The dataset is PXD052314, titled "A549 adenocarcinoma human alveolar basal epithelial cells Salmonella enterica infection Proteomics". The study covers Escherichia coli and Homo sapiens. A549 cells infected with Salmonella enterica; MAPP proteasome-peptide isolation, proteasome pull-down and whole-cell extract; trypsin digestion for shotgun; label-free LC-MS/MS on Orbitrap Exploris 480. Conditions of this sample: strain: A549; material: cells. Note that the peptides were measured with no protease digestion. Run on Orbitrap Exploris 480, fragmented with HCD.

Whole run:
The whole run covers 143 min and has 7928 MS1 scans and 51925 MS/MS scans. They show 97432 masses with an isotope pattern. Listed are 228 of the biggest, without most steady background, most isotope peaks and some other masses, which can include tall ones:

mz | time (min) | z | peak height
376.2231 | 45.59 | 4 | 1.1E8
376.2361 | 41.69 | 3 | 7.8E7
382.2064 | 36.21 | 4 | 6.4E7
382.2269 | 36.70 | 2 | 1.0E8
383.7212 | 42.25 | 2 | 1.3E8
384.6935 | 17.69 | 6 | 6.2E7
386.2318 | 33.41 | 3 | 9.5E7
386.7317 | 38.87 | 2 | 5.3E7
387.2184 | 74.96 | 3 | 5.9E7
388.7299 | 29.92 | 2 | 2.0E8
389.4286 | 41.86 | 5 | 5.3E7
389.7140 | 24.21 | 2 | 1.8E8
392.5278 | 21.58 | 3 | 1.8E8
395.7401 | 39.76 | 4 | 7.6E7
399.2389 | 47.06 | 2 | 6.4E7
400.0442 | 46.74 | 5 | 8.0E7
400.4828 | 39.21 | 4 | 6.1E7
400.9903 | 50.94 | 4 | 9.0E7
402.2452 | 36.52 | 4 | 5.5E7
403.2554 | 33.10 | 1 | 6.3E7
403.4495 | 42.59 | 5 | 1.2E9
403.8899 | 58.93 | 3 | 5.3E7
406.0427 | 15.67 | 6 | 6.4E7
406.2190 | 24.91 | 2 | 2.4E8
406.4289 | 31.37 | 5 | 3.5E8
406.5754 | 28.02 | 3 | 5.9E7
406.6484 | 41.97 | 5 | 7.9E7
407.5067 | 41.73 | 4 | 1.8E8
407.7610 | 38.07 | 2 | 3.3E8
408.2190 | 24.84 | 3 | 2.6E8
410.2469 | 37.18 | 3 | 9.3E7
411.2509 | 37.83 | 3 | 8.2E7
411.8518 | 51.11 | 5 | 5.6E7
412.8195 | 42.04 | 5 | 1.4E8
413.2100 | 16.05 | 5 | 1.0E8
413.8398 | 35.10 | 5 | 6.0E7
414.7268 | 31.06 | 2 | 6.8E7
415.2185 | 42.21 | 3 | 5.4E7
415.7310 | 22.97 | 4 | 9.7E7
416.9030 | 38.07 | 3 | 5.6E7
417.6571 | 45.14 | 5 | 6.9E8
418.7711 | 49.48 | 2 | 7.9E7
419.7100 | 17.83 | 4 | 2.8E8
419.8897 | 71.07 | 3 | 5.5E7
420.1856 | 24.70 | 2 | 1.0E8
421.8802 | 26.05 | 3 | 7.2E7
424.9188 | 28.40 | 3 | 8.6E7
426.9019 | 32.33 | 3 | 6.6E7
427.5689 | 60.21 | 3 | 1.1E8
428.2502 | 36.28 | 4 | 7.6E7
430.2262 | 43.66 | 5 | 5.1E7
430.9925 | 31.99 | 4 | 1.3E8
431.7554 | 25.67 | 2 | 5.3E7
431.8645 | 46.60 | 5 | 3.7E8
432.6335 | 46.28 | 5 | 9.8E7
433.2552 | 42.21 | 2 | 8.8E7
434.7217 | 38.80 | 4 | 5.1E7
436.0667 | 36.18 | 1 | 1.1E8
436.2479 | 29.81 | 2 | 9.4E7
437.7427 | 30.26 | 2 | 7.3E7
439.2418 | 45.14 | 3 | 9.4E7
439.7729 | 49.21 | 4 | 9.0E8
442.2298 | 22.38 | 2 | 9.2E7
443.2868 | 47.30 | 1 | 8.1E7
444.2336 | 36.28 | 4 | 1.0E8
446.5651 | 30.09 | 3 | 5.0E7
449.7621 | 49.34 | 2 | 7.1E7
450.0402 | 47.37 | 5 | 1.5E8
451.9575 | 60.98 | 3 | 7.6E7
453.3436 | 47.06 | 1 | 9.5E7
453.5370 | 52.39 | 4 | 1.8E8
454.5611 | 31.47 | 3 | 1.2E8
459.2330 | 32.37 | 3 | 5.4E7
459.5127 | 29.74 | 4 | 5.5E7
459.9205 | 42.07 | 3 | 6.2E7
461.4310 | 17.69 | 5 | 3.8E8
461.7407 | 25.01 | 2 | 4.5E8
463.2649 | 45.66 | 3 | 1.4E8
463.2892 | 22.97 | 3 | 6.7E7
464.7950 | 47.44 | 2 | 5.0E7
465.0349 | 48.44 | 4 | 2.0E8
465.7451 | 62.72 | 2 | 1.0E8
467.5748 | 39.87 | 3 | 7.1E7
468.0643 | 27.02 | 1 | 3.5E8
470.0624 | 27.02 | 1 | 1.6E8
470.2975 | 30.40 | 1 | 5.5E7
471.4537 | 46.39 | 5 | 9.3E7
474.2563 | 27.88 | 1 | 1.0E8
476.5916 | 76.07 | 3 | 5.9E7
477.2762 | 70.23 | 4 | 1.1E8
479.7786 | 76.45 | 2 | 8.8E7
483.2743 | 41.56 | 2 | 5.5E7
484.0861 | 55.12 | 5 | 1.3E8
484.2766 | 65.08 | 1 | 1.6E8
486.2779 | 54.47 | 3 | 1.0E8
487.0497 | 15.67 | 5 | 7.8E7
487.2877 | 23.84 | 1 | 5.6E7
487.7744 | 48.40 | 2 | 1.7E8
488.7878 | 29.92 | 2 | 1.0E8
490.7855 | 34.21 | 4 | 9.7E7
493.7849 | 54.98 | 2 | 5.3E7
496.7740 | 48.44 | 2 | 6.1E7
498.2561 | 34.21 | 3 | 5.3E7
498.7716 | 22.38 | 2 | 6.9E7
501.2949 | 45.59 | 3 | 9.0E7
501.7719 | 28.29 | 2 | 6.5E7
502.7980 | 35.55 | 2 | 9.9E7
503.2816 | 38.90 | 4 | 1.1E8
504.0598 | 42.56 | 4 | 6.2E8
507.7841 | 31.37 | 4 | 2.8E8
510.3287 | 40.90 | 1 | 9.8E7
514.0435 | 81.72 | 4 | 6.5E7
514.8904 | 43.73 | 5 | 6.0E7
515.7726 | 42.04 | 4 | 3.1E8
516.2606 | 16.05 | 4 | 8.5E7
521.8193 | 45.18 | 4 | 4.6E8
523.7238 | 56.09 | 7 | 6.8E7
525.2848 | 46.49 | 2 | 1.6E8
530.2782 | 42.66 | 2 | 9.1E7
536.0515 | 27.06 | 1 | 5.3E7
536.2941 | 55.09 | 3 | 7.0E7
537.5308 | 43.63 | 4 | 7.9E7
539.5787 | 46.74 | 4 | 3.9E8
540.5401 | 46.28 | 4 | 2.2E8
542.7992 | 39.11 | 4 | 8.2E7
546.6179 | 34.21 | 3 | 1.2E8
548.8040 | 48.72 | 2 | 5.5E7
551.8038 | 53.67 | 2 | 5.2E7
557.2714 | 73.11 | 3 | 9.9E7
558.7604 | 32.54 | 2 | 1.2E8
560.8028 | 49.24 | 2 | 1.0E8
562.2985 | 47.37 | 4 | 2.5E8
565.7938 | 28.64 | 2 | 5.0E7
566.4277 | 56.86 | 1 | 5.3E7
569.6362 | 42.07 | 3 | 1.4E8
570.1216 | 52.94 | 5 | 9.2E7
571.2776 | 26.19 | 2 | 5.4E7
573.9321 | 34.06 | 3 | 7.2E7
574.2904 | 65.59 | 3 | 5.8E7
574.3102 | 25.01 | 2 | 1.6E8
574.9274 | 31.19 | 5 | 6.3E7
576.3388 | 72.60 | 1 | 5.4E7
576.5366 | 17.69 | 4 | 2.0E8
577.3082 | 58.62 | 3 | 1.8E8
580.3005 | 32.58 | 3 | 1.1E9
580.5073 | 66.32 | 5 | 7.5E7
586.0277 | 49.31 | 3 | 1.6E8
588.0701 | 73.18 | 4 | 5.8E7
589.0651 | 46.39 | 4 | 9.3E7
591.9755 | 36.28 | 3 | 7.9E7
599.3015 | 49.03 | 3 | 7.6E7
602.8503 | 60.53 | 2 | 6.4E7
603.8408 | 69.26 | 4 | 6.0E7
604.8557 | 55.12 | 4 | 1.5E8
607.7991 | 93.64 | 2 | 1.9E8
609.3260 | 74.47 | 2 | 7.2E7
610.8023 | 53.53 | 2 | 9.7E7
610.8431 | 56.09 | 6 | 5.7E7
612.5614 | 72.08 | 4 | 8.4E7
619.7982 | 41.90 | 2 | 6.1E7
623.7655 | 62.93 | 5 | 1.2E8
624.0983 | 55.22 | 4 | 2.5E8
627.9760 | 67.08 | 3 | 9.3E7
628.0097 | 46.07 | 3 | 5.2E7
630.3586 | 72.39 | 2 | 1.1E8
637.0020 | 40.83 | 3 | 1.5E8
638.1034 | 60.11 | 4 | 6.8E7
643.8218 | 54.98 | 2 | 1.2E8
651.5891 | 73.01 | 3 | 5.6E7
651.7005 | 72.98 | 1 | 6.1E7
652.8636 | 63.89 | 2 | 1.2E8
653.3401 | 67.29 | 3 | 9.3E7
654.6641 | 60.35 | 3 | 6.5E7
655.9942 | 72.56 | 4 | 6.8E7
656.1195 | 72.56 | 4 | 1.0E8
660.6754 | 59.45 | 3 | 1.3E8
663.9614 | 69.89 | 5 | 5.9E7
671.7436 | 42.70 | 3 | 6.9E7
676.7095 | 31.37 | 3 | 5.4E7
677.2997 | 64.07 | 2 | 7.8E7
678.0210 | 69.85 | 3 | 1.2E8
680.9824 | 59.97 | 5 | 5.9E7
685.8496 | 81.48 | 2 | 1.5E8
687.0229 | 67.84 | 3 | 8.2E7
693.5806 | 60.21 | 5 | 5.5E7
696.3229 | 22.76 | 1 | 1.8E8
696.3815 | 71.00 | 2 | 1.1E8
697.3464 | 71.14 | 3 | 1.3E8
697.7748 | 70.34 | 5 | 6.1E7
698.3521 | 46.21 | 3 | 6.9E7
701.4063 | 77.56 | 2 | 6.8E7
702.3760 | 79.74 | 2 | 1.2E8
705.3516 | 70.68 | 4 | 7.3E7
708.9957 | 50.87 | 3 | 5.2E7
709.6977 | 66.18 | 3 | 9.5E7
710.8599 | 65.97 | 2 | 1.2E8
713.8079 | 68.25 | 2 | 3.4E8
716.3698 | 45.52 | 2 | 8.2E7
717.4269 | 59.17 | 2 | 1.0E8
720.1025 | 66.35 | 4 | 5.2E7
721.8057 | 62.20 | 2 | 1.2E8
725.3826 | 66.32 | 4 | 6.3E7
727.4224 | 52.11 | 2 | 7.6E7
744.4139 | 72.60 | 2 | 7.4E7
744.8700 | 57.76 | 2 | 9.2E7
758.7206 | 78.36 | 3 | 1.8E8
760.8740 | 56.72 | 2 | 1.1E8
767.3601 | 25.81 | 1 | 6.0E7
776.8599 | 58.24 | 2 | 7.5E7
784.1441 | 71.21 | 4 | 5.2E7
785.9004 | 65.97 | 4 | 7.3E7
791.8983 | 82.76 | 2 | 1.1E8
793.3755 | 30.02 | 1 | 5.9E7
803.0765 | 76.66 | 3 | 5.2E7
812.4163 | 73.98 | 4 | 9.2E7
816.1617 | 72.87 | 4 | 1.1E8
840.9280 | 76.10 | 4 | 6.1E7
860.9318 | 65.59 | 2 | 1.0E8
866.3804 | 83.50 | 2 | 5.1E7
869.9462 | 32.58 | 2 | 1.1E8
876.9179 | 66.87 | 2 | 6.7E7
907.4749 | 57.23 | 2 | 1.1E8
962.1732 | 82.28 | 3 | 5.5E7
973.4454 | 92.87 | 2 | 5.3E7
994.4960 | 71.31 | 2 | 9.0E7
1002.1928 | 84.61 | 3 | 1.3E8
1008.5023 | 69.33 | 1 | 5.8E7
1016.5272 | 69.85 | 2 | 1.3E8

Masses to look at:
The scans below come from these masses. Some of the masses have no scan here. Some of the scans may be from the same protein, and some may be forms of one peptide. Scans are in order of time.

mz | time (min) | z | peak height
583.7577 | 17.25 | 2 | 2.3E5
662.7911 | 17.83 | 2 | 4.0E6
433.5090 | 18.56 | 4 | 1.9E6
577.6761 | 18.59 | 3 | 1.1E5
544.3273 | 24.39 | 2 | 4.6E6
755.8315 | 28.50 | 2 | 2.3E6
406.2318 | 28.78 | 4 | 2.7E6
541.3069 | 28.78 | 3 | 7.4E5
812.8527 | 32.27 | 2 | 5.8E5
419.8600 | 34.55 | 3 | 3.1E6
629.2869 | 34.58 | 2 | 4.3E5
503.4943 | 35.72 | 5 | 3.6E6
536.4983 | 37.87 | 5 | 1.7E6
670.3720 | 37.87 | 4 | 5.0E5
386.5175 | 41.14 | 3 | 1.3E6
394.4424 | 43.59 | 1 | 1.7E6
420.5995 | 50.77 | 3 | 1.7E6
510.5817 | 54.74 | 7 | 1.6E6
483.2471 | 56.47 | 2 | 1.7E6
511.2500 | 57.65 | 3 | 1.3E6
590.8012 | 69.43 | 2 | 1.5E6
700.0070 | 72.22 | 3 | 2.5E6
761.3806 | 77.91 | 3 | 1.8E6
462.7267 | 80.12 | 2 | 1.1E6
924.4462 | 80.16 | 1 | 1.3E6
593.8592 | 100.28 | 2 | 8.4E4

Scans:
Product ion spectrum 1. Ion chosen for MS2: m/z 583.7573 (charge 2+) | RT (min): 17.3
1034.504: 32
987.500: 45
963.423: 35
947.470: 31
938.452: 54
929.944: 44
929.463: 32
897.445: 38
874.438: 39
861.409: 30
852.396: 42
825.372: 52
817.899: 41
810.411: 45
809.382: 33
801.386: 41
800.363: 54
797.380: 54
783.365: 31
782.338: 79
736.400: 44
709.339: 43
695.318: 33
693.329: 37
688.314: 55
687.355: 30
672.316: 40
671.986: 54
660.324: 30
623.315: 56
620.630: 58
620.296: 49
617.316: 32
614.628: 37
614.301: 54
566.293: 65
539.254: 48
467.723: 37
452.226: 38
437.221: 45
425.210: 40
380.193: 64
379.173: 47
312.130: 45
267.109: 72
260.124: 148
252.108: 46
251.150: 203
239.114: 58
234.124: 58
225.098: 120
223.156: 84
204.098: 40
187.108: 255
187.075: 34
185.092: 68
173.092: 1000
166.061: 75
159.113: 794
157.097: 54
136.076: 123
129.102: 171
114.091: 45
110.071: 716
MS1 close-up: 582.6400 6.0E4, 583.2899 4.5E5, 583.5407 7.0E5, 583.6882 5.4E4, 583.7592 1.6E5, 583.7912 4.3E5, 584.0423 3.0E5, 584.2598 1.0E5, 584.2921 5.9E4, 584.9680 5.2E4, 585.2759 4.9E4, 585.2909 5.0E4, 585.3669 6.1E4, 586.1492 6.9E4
Putative peptide: HGGTVSSSSYNA
Match confidence: 90%
Assignments: y2 (204.10) | b3 (252.11) | b5 (452.23) | b6 (539.25) | b9 (800.36) | b10 (963.42) | b8-H2O (695.32) | b9-H2O (782.34) | H immonium (110.07) | Y immonium (136.08)

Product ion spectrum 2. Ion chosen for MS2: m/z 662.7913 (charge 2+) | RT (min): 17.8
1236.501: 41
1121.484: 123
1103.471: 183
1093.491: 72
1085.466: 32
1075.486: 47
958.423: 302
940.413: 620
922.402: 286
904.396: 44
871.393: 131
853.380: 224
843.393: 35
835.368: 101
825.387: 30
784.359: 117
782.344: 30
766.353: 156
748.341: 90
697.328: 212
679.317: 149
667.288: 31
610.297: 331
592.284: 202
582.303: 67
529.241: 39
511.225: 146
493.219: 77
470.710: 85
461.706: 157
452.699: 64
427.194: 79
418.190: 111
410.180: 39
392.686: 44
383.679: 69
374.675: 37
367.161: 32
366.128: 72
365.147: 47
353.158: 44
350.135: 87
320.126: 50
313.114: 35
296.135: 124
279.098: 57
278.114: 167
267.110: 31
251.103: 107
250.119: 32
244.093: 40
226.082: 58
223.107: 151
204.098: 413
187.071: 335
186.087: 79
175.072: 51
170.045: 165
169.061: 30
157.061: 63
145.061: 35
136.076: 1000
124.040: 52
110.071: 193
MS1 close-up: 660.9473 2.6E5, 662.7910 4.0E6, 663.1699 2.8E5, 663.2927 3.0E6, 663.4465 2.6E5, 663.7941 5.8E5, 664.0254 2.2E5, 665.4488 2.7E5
Relative to scan 1, this peptide measures about 158.07 Da heavier. Recurring here: scan 1's y2. Moved by the same mass: that scan's b3 to 410.18 (b5 here), b5 to 610.30 (b7 here), b6 to 697.33 (b8 here), b9 to 958.42 (b11 here), b10 to 1121.48 (b12 here).
Putative peptide: TGHGGTVSSSSYNA
Match confidence: 99%
Assignments: y2 (204.10) | y3 (367.16) | b3 (296.14) | b4 (353.16) | b5 (410.18) | b6 (511.23) | b7 (610.30) | b8 (697.33) | b9 (784.36) | b9 2+ (392.69) | b10 (871.39) | b11 (958.42) | b12 (1121.48) | y2-H2O (186.09) | y2-NH3 (187.07) | y3-NH3 (350.14) | b6-H2O (493.22) | b7-H2O (592.28) | b8-H2O (679.32) | b9-H2O (766.35) | b9-H2O 2+ (383.68) | b10-H2O (853.38) | b10-H2O 2+ (427.19) | b11-H2O (940.41) | b11-H2O 2+ (470.71) | b12-H2O (1103.47) | a7 (582.30) | a10 (843.39) | a12 (1093.49) | int. SS-H2O (157.06) | int. SS (175.07) | int. SY-CO (223.11) | int. YN-CO (250.12) | int. SY (251.10) | int. YN (278.11) | int. SYN (365.15) | H immonium (110.07) | Y immonium (136.08)

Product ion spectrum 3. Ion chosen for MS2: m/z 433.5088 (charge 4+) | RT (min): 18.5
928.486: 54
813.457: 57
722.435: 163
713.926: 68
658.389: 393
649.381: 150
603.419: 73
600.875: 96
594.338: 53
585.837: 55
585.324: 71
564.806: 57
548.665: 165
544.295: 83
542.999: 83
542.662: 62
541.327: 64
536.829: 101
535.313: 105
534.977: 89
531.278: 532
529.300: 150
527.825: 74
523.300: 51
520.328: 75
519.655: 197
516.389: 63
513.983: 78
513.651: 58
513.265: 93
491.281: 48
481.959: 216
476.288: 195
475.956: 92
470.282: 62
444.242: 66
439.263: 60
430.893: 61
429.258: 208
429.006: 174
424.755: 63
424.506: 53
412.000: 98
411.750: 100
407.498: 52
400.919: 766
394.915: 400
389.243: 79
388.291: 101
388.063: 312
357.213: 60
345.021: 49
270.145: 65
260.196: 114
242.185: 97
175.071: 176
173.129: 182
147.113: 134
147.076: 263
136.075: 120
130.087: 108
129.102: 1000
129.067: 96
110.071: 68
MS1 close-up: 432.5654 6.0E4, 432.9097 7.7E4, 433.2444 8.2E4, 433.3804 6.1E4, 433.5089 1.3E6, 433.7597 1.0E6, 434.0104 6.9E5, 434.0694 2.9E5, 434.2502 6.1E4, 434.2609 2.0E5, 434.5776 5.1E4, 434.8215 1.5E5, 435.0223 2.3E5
Putative peptide: SSLKDERIQASKKLK
Match confidence: 99%
Assignments: y1 (147.11) | y2 (260.20) | y3 (388.29) | y4 (516.39) | y5 (603.42) | y10 2+ (600.88) | y10 3+ (400.92) | y11 2+ (658.39) | y11 3+ (439.26) | y12 2+ (722.44) | y12 3+ (481.96) | y13 3+ (519.66) | y14 3+ (548.67) | y14 4+ (411.75) | b2 (175.07) | b5 (531.28) | b10 2+ (564.81) | b13 3+ (491.28) | y1-H2O (129.10) | y1-NH3 (130.09) | y2-H2O (242.19) | y11-H2O 2+ (649.38) | y12-NH3 2+ (713.93) | b3-H2O (270.15) | b5-H2O (513.27) | a2 (147.08) | prec-H2O 4+ (429.01) | int. LKD (357.21) | y14 4+ isotope (412.00) | prec-H2O 4+ isotope (429.26)

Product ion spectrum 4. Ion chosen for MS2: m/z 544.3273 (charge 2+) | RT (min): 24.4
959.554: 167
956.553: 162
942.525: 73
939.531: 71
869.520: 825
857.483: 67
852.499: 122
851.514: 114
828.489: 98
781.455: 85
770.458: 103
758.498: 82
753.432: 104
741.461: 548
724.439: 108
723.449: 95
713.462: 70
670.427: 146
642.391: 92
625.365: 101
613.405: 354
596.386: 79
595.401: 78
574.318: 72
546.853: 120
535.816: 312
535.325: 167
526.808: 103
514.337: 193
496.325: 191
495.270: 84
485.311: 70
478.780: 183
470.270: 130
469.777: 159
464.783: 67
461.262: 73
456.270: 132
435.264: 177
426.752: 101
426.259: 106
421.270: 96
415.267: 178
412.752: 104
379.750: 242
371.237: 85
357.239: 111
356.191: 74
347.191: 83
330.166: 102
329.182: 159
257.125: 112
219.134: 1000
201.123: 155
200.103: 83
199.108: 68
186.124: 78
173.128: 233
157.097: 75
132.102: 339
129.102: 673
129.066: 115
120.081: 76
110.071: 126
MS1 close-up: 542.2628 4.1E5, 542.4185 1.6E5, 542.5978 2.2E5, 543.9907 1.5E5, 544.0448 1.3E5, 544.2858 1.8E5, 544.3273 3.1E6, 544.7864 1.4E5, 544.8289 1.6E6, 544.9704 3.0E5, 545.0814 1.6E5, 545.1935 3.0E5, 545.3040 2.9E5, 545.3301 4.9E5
Putative peptide: KGTKVVGAQSL
Match confidence: 99%
Assignments: y1 (132.10) | y2 (219.13) | y3 (347.19) | y6 (574.32) | y10 (959.55) | b2 (186.12) | b4 (415.27) | b5 (514.34) | b6 (613.41) | b7 (670.43) | b8 (741.46) | b8 2+ (371.24) | b9 (869.52) | b9 2+ (435.26) | b10 (956.55) | b10 2+ (478.78) | y2-H2O (201.12) | y3-H2O (329.18) | y3-NH3 (330.17) | y10-NH3 (942.53) | b5-H2O (496.33) | b8-H2O (723.45) | b8-NH3 (724.44) | b9-H2O (851.51) | b9-NH3 (852.50) | b9-H2O 2+ (426.26) | b9-NH3 2+ (426.75) | b10-NH3 (939.53) | b10-H2O 2+ (469.78) | b10-NH3 2+ (470.27) | prec-H2O 2+ (535.33) | prec-NH3 2+ (535.82) | int. GA (129.07) | int. VG-CO (129.10) | int. VG (157.10) | int. AQ (200.10) | int. GAQ (257.13) | int. VGAQ (356.19)

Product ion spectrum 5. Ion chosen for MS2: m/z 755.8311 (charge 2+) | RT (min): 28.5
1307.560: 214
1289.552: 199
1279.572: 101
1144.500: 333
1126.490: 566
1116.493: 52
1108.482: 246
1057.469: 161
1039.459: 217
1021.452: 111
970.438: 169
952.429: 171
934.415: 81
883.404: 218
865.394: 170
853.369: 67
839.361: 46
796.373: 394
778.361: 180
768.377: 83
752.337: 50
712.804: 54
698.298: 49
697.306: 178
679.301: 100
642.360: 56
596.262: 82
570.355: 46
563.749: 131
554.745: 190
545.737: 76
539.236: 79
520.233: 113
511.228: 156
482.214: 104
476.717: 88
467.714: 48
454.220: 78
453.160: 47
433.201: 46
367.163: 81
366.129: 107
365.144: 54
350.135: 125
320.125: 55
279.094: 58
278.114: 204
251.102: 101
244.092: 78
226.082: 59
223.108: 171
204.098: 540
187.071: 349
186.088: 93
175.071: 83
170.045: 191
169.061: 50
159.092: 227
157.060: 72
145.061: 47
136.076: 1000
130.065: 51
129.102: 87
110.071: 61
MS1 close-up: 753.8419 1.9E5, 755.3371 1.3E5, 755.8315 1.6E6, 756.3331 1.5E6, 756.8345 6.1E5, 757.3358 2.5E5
Compared with scan 2, the neutral mass is about 186.08 Da heavier. The peaks in common include scan 2's y2 and y3. Shifted by that mass: scan 2's b3 to 482.21 (b4 here), b4 to 539.24 (b5 here), b5 to 596.26 (b6 here), b6 to 697.31 (b7 here), b7 to 796.37 (b8 here).
Putative peptide: WTGHGGTVSSSSYNA
Match confidence: 98%
Assignments: y2 (204.10) | y3 (367.16) | b4 (482.21) | b5 (539.24) | b6 (596.26) | b7 (697.31) | b8 (796.37) | b9 (883.40) | b10 (970.44) | b11 (1057.47) | b12 (1144.50) | b13 (1307.56) | y2-H2O (186.09) | y2-NH3 (187.07) | y3-NH3 (350.14) | b7-H2O (679.30) | b8-H2O (778.36) | b9-H2O (865.39) | b9-H2O 2+ (433.20) | b10-H2O (952.43) | b10-H2O 2+ (476.72) | b11-H2O (1039.46) | b11-H2O 2+ (520.23) | b12-H2O (1126.49) | b12-H2O 2+ (563.75) | b13-H2O (1289.55) | a4 (454.22) | a8 (768.38) | a13 (1279.57) | int. SS-H2O (157.06) | int. SS (175.07) | int. SY-CO (223.11) | int. SY (251.10) | int. YN (278.11) | int. SYN (365.14) | H immonium (110.07) | Y immonium (136.08) | W immonium (159.09)

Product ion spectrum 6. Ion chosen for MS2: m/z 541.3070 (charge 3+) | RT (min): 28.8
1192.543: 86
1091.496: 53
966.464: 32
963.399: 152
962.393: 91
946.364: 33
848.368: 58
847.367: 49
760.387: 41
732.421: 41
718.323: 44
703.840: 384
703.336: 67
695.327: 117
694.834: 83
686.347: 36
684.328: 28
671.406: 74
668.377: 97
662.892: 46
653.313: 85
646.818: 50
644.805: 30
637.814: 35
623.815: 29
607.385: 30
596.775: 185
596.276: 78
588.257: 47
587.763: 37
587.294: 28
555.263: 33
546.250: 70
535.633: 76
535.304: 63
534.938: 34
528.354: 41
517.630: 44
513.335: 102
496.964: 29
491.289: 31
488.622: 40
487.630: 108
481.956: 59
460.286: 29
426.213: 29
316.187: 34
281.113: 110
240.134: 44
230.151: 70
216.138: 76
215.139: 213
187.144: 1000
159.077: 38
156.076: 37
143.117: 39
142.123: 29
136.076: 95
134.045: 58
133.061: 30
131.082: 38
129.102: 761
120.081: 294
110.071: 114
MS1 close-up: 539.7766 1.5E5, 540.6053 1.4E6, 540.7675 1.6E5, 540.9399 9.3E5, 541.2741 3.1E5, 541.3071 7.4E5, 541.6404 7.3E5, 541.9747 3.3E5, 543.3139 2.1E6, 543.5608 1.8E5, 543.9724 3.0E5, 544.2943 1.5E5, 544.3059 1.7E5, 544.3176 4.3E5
Putative peptide: ASKKLKGPQKFQFD
Match confidence: 99%
Assignments: y1 (134.05) | y2 (281.11) | y5 (684.33) | y8 (966.46) | y11 2+ (668.38) | y12 2+ (732.42) | y13 3+ (517.63) | b2 (159.08) | b5 (528.35) | b12 2+ (671.41) | b12-NH3 2+ (662.89) | a2 (131.08) | prec-H2O 3+ (535.30) | prec-NH3 3+ (535.63) | F immonium (120.08)

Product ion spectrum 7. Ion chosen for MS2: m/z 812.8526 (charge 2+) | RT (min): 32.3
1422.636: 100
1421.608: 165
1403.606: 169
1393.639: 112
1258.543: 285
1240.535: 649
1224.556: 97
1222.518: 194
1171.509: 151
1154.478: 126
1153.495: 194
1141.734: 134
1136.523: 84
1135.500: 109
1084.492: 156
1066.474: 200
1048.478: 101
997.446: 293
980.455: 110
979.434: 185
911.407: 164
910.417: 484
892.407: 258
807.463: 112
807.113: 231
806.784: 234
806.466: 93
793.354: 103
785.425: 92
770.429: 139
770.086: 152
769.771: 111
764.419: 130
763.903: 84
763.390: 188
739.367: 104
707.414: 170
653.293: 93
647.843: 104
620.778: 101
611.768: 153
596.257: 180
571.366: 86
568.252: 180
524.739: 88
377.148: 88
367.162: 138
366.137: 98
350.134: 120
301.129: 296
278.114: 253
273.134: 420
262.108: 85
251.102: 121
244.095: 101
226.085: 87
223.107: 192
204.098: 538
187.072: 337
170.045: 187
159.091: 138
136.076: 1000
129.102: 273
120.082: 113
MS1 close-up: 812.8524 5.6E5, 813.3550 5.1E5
Against scan 5, this peptide measures about 114.04 Da heavier. The peaks in common include that scan's y2 and y3. Shifted by that mass: scan 5's b4 to 596.26 (b5 here), b8 to 910.42 (b9 here), b9 to 997.45 (b10 here), b11 to 1171.51 (b12 here), b12 to 1258.54 (b13 here).
Putative peptide: NWTGHGGTVSSSSYNA
Match confidence: 99%
Assignments: y2 (204.10) | y3 (367.16) | b2 (301.13) | b5 (596.26) | b9 (910.42) | b10 (997.45) | b12 (1171.51) | b13 (1258.54) | b14 (1421.61) | y2-NH3 (187.07) | y3-NH3 (350.13) | b9-H2O (892.41) | b10-H2O (979.43) | b11-H2O (1066.47) | b12-H2O (1153.50) | b12-NH3 (1154.48) | b13-H2O (1240.54) | b14-H2O (1403.61) | a2 (273.13) | int. SY-CO (223.11) | int. SY (251.10) | int. YN (278.11) | Y immonium (136.08) | W immonium (159.09)

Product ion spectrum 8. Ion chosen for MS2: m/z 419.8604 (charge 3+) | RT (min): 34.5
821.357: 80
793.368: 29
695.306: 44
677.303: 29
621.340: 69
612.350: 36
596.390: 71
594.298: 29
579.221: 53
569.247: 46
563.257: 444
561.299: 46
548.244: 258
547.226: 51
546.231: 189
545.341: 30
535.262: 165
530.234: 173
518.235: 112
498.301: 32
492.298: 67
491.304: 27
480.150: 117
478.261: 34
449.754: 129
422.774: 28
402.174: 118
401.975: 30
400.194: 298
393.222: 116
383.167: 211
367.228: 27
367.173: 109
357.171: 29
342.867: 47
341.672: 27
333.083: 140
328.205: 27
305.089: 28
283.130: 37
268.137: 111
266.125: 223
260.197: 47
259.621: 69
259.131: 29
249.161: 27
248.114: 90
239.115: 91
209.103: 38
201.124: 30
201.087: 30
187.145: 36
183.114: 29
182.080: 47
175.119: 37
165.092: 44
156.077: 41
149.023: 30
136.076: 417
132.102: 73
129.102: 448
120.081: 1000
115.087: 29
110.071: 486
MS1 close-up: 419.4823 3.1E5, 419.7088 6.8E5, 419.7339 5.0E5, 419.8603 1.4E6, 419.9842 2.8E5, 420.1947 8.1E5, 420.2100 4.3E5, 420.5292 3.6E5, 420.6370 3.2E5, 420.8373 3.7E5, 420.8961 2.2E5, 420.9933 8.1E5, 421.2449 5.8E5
Putative peptide: QRDYFGAHTY
Match confidence: 99%
Assignments: y1 (182.08) | y2 (283.13) | y5 (548.24) | y6 (695.31) | b3 (400.19) | b4 (563.26) | y3-H2O (402.17) | y5-H2O (530.23) | y6-H2O (677.30) | b2-NH3 (268.14) | b3-NH3 (383.17) | b4-NH3 (546.23) | b7-NH3 (821.36) | a4 (535.26) | int. AH (209.10) | int. HT (239.12) | int. GAH (266.13) | int. GAHT (367.17) | H immonium (110.07) | F immonium (120.08) | Y immonium (136.08)

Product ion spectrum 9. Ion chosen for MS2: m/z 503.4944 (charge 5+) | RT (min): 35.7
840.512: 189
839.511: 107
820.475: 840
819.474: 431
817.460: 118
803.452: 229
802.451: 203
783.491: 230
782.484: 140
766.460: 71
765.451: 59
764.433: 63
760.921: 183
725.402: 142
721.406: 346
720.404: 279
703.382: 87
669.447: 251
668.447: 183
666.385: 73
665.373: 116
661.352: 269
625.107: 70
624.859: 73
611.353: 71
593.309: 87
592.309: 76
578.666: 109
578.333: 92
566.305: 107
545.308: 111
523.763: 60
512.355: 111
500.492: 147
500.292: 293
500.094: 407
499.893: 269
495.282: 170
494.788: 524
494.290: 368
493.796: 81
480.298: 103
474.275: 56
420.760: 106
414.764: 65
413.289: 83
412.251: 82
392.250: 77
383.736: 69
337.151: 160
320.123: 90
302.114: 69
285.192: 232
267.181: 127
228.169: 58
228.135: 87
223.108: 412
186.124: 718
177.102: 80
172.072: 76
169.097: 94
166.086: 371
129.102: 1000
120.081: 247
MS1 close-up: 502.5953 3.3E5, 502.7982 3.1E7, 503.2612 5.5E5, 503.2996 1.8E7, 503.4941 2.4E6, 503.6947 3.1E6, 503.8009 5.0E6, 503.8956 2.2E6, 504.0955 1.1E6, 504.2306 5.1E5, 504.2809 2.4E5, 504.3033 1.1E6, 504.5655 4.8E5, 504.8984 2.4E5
Putative peptide: unassigned
Some peaks fit a peptide that may have been co-isolated: GKVKVGVNGF/2 at m/z 502.80, with y1 (166.09) | b2 (186.12) | y2 (223.11) | b3 (285.19) | y3 (337.15) | b4 (413.29) | b5 (512.36) | y6 (592.31) | b7 (668.45) | y7 (720.40) | b8 (782.48) | y8 (819.47) | b9 (839.51)

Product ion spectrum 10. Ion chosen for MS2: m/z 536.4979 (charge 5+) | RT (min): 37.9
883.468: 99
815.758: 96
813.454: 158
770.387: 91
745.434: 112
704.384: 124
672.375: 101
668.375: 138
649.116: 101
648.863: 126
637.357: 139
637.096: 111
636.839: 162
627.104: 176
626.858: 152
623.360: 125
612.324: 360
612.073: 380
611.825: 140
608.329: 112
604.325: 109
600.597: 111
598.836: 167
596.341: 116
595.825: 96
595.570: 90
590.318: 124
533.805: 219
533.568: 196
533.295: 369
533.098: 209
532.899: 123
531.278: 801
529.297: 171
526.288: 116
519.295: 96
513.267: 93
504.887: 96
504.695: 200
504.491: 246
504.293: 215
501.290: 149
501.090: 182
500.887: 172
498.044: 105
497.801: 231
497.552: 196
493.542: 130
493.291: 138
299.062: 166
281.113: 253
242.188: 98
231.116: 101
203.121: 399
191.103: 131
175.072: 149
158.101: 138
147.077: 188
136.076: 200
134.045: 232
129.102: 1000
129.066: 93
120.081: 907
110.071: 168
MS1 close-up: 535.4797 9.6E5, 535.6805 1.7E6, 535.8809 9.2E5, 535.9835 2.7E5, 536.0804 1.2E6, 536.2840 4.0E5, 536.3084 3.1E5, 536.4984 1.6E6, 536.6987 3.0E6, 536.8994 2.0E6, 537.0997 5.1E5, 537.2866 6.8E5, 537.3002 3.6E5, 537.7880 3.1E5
Compared with scan 6, this peptide measures about 1056.55 Da heavier. Shared peaks include scan 6's y1, y2 and y11 2+.
Putative peptide: SSLKDERIQASKKLKGPQKFQFD
Match confidence: 90%
Assignments: y1 (134.05) | y2 (281.11) | y10 2+ (604.33) | y11 2+ (668.38) | b2 (175.07) | b5 (531.28) | b12 2+ (672.38) | b5-H2O (513.27) | a2 (147.08) | prec-H2O 5+ (532.90) | prec-NH3 5+ (533.10) | F immonium (120.08) | prec-NH3 5+ isotope (533.30)

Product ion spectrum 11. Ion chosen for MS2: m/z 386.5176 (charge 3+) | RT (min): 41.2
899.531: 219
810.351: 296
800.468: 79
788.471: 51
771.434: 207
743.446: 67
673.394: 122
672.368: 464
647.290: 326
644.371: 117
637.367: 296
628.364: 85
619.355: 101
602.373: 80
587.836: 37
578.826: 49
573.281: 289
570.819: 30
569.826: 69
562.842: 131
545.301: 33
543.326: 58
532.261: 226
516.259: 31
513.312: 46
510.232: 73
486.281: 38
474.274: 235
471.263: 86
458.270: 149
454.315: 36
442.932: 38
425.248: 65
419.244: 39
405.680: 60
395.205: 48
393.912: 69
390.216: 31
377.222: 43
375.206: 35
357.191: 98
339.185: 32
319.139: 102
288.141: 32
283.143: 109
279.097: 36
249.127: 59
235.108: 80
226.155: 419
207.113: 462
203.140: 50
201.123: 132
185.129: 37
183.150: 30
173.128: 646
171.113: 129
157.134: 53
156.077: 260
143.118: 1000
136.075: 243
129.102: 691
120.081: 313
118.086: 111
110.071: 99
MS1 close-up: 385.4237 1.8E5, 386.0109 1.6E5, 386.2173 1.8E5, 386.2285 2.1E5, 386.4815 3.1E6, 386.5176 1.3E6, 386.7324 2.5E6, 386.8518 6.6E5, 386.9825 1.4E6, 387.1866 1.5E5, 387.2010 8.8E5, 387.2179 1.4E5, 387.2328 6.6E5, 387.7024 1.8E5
Putative peptide: LSFYDGYRH
Match confidence: 90%
Assignments: y1 (156.08) | y4 (532.26) | y5 (647.29) | y6 (810.35) | y6 2+ (405.68) | b2 (201.12) | a2 (173.13) | H immonium (110.07) | F immonium (120.08) | Y immonium (136.08)

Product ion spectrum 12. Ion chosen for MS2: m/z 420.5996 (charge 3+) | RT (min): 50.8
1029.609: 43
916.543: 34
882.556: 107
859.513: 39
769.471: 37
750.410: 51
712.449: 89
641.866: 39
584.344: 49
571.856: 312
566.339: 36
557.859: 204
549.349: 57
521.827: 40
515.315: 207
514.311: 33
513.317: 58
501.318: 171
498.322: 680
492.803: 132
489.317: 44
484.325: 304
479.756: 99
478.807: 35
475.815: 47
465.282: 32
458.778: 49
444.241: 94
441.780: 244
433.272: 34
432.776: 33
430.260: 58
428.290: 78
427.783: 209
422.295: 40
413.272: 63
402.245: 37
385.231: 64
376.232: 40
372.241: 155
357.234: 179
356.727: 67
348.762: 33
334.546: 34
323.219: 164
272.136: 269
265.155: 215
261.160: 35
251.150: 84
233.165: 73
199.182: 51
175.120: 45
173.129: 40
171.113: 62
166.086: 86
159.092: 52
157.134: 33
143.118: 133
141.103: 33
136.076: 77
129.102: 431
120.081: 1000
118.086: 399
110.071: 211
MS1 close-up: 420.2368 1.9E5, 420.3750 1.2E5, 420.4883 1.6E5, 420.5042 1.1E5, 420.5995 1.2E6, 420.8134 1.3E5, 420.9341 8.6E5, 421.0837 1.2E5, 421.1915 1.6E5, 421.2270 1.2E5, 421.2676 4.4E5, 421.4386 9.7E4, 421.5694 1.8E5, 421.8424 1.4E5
Putative peptide: RDLKAKGILFV
Match confidence: 99%
Assignments: y1 (118.09) | y2 (265.16) | b2 (272.14) | b4 (513.32) | b6 (712.45) | b6 2+ (356.73) | b7 (769.47) | b8 (882.56) | b8 2+ (441.78) | b9 2+ (498.32) | b10 2+ (571.86) | b5-H2O (566.34) | b7-H2O 2+ (376.23) | b8-H2O 2+ (432.78) | b9-H2O 2+ (489.32) | int. GI-CO (143.12) | int. GI (171.11) | int. LF-CO (233.17) | int. LF (261.16) | F immonium (120.08)

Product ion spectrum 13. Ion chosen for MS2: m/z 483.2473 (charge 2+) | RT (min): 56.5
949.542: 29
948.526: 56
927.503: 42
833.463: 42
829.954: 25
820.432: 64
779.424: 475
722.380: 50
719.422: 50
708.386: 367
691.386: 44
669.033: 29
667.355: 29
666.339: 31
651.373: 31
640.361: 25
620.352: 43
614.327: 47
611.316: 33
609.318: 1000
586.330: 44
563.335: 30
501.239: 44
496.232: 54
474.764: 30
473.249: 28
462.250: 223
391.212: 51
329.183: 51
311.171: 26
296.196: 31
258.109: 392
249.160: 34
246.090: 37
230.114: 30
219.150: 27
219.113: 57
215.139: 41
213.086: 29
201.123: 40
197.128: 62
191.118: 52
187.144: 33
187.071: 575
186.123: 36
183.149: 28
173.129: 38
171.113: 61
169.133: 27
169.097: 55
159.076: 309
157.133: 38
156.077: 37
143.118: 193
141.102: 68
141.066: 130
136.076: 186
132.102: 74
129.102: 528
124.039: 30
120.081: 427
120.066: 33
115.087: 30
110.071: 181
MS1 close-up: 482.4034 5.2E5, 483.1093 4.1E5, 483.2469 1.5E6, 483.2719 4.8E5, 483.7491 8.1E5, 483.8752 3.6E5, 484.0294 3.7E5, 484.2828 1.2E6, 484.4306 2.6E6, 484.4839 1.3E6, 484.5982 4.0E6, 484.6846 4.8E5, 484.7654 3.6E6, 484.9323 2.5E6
Putative peptide: GEAVFARCL
Match confidence: 99%
Assignments: y1 (132.10) | y3 (391.21) | y4 (462.25) | y5 (609.32) | y6 (708.39) | y7 (779.42) | b2 (187.07) | b3 (258.11) | a2 (159.08) | a3 (230.11) | int. AV-CO (143.12) | int. AV (171.11) | int. FA-CO (191.12) | int. FA (219.11) | F immonium (120.08)

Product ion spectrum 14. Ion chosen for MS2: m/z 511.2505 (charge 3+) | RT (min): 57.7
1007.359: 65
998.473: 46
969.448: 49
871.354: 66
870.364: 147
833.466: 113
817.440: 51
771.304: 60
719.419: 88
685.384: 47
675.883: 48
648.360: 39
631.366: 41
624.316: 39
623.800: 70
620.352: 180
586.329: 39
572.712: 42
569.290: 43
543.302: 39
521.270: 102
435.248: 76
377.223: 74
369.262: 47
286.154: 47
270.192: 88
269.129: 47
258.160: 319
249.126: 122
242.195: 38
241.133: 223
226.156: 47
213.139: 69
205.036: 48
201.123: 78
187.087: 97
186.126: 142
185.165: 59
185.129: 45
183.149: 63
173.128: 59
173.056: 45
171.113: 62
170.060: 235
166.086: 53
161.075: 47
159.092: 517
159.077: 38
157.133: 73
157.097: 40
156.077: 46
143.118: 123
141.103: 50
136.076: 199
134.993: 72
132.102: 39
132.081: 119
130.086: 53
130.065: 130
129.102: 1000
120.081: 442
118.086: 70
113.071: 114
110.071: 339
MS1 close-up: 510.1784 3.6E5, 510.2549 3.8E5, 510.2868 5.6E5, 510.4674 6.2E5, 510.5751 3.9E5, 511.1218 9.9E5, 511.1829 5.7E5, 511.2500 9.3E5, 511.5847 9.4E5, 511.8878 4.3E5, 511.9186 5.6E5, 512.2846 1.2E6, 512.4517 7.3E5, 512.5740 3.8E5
Putative peptide: WVGDEGAGHFVKMV
Match confidence: 90%
Assignments: y1 (118.09) | y2 (249.13) | y3 (377.22) | y7 (817.44) | y12 2+ (623.80) | b2 (286.15) | a2 (258.16) | H immonium (110.07) | F immonium (120.08) | W immonium (159.09)

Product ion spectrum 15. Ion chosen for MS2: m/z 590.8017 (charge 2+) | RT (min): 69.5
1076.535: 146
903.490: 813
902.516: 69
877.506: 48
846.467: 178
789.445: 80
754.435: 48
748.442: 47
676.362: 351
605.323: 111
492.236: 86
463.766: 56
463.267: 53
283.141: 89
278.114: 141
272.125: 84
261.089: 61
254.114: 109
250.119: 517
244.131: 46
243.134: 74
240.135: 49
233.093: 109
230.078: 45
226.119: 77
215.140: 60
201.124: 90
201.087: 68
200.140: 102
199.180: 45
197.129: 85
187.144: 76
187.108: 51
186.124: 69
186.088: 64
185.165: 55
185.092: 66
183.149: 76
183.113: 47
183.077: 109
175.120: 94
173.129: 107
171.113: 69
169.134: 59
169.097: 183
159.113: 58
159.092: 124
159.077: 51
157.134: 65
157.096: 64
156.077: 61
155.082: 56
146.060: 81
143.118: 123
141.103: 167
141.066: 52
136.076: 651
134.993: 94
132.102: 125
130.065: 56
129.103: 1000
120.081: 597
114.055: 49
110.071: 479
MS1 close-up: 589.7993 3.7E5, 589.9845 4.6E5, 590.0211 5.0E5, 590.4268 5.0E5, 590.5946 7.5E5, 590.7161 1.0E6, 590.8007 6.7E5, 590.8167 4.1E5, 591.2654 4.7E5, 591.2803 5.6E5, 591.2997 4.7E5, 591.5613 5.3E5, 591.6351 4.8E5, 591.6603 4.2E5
Putative peptide: NYGGIALMWR
Match confidence: 99%
Assignments: y1 (175.12) | y3 (492.24) | y4 (605.32) | y5 (676.36) | y6 (789.45) | y7 (846.47) | y8 (903.49) | b2 (278.11) | b2-NH3 (261.09) | a2 (250.12) | Y immonium (136.08) | W immonium (159.09)

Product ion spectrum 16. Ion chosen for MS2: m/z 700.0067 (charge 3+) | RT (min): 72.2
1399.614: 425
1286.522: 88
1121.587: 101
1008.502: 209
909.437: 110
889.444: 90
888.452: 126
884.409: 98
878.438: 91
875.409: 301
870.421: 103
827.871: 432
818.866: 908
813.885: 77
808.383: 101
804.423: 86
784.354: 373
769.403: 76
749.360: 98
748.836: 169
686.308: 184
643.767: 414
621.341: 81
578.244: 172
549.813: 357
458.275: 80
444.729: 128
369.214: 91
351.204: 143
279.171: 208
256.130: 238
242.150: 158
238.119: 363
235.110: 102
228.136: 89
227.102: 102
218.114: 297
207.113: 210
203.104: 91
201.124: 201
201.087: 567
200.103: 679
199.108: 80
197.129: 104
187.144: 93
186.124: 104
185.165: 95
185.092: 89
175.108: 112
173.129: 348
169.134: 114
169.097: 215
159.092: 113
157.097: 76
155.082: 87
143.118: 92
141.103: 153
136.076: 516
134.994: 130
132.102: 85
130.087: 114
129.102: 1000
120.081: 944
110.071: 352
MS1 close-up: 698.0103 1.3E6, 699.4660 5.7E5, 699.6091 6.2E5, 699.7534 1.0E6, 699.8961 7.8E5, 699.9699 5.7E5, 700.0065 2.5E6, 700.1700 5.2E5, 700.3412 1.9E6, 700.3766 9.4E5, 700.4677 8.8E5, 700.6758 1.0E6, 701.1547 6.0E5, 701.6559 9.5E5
Putative peptide: SFYDGYRHEMLPASLIQA
Match confidence: 99%
Assignments: y2 (218.11) | b2 (235.11) | b9 2+ (578.24) | b10 (1286.52) | b10 2+ (643.77) | b11 (1399.61) | b12 2+ (748.84) | b13 2+ (784.35) | b14 2+ (827.87) | b15 2+ (884.41) | y2-H2O (200.10) | y2-NH3 (201.09) | b14-H2O 2+ (818.87) | b15-H2O 2+ (875.41) | a2 (207.11) | int. PA-CO (141.10) | int. PA (169.10) | int. SL-CO (173.13) | int. SL (201.12) | int. PAS-H2O (238.12) | int. IQ (242.15) | int. PAS (256.13) | int. LPAS (369.21) | H immonium (110.07) | F immonium (120.08) | Y immonium (136.08)

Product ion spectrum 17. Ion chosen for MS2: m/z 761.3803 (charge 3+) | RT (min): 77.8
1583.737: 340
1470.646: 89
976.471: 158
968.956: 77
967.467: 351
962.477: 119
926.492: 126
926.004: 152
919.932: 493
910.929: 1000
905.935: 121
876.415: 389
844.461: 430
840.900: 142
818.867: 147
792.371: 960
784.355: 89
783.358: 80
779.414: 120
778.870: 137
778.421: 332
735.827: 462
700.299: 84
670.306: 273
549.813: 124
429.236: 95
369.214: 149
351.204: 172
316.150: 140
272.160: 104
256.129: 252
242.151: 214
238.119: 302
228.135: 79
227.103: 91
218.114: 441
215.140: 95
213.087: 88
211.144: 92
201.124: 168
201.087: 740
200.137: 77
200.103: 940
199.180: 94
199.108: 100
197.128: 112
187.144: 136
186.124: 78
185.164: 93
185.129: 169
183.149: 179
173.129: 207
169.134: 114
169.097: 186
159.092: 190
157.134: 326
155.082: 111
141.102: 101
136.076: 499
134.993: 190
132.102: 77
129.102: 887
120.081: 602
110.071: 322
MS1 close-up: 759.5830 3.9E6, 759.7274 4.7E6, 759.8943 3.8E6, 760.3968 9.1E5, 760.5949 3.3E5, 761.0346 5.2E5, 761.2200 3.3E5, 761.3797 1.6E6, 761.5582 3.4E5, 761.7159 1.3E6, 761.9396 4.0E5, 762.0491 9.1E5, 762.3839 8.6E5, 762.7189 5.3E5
Relative to scan 16, this peptide measures about 184.12 Da heavier. Shared peaks include scan 16's y2. Moved by the same mass, divided by the ion's charge: that scan's b9 2+ to 670.31 (b11 2+ here), b10 to 1470.65 (b12 here), b10 2+ to 735.83 (b12 2+ here), b11 to 1583.74 (b13 here), b12 2+ to 840.90 (b14 2+ here).
Putative peptide: ALSFYDGYRHEMLPASLIQA
Match confidence: 99%
Assignments: y2 (218.11) | b2 (185.13) | b3 (272.16) | b11 2+ (670.31) | b12 (1470.65) | b12 2+ (735.83) | b13 (1583.74) | b13 2+ (792.37) | b14 2+ (840.90) | b15 2+ (876.42) | b16 2+ (919.93) | b17 2+ (976.47) | y2-H2O (200.10) | y2-NH3 (201.09) | b13-H2O 2+ (783.36) | b16-H2O 2+ (910.93) | b17-H2O 2+ (967.47) | a2 (157.13) | int. PA-CO (141.10) | int. PA (169.10) | int. LS-CO (173.13) | int. LP-CO (183.15) | int. LS (201.12) | int. LP (211.14) | int. PAS-H2O (238.12) | int. IQ (242.15) | int. PAS (256.13) | int. LPAS (369.21) | H immonium (110.07) | F immonium (120.08) | Y immonium (136.08)

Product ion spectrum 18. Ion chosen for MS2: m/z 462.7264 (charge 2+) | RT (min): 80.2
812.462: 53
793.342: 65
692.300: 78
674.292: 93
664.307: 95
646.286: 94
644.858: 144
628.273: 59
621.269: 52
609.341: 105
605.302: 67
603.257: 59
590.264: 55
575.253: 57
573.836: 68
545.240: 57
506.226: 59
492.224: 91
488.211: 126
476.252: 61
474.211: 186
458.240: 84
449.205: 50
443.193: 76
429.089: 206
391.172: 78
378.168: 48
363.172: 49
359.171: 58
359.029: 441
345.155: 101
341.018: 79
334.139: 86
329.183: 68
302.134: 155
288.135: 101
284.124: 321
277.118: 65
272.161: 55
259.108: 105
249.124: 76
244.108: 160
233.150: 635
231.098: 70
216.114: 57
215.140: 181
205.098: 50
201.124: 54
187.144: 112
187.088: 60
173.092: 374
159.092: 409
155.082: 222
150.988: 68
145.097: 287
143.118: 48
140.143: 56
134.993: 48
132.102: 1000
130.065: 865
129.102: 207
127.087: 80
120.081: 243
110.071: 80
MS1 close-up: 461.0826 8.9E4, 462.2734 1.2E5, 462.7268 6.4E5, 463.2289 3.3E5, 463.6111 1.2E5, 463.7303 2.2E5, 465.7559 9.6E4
Putative peptide: ATEFGWTL
Match confidence: 95%
Assignments: y1 (132.10) | y2 (233.15) | y4 (476.25) | b2 (173.09) | b3 (302.13) | b4 (449.21) | b5 (506.23) | b6 (692.30) | b7 (793.34) | y2-H2O (215.14) | y4-H2O (458.24) | y5-H2O (605.30) | b2-H2O (155.08) | b3-H2O (284.12) | b5-H2O (488.21) | b6-H2O (674.29) | a2 (145.10) | a6 (664.31) | int. FG (205.10) | int. GW-CO (216.11) | int. TE (231.10) | int. GW (244.11) | int. EF-CO (249.12) | int. EF-H2O (259.11) | int. EF (277.12) | int. WT (288.14) | int. EFG (334.14) | int. GWT (345.16) | int. TEF (378.17) | int. FGWT (492.22) | F immonium (120.08) | W immonium (159.09)

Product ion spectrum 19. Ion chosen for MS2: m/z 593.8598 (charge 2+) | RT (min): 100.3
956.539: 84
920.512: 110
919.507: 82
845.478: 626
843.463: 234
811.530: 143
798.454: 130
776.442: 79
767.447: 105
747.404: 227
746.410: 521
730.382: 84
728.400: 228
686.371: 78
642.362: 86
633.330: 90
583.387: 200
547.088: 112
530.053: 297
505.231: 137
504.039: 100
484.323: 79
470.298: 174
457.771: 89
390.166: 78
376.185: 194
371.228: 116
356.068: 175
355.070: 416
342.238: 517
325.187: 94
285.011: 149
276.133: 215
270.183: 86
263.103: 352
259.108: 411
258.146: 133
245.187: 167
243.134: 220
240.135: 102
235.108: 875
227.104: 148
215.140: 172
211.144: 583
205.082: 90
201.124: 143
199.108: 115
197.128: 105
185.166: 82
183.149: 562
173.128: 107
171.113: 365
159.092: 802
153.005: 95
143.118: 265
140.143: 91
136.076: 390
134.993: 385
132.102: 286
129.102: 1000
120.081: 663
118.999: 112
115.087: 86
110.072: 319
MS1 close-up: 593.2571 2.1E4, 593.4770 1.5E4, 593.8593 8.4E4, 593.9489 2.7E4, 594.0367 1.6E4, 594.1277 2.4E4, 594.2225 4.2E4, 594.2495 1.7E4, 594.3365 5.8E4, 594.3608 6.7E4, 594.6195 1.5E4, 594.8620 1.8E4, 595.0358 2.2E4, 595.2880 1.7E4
Putative peptide: DFIEKLVPLL
Match confidence: 99%
Assignments: y1 (132.10) | y2 (245.19) | y3 (342.24) | y7 (811.53) | b2 (263.10) | b3 (376.19) | b4 (505.23) | b5 (633.33) | b6 (746.41) | b7 (845.48) | b6-H2O (728.40) | a2 (235.11) | int. IEK (371.23) | int. EKLV (470.30) | F immonium (120.08)

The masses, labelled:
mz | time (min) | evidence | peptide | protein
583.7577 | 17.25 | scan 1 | HGGTVSSSSYNA | PGD
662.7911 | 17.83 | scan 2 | TGHGGTVSSSSYNA | PGD
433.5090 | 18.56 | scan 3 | SSLKDERIQASKKLK | PGD
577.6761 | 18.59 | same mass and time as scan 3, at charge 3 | SSLKDERIQASKKLK | PGD
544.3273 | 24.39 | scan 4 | KGTKVVGAQSL | PGD
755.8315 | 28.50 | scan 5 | WTGHGGTVSSSSYNA | PGD
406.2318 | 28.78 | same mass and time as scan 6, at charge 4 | ASKKLKGPQKFQFD | PGD
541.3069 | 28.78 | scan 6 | ASKKLKGPQKFQFD | PGD
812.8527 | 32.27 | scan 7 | NWTGHGGTVSSSSYNA | PGD
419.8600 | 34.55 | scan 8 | QRDYFGAHTY | PGD
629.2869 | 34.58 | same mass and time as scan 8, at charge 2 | QRDYFGAHTY | PGD
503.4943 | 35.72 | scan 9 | unknown | -
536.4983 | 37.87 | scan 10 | SSLKDERIQASKKLKGPQKFQFD | PGD
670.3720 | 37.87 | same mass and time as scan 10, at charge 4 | SSLKDERIQASKKLKGPQKFQFD | PGD
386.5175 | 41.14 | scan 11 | LSFYDGYRH | PGD
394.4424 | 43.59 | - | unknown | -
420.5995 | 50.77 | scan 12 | RDLKAKGILFV | PGD
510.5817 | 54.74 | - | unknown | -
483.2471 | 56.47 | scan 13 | GEAVFARCL | PGD
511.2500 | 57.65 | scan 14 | WVGDEGAGHFVKMV | PGD
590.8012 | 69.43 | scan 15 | NYGGIALMWR | PGD
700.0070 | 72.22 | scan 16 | SFYDGYRHEMLPASLIQA | PGD
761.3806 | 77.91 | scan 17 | ALSFYDGYRHEMLPASLIQA | PGD
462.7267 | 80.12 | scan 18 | ATEFGWTL | PGD
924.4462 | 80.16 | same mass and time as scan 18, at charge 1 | ATEFGWTL | PGD
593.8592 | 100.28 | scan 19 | DFIEKLVPLL | PGD

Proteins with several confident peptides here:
- Scans 1, 2, 3, 4, 5, 6, 7, 8, 10, 11, 12, 13, 14, 15, 16, 17, 18 and 19: 18 peptides of 6-phosphogluconate dehydrogenase, decarboxylating (PGD, P52209). These scans cover residues 48-58, 83-92, 114-124, 173-186, 282-313, 346-363, 426-455 and 468-483 of its 483 residues.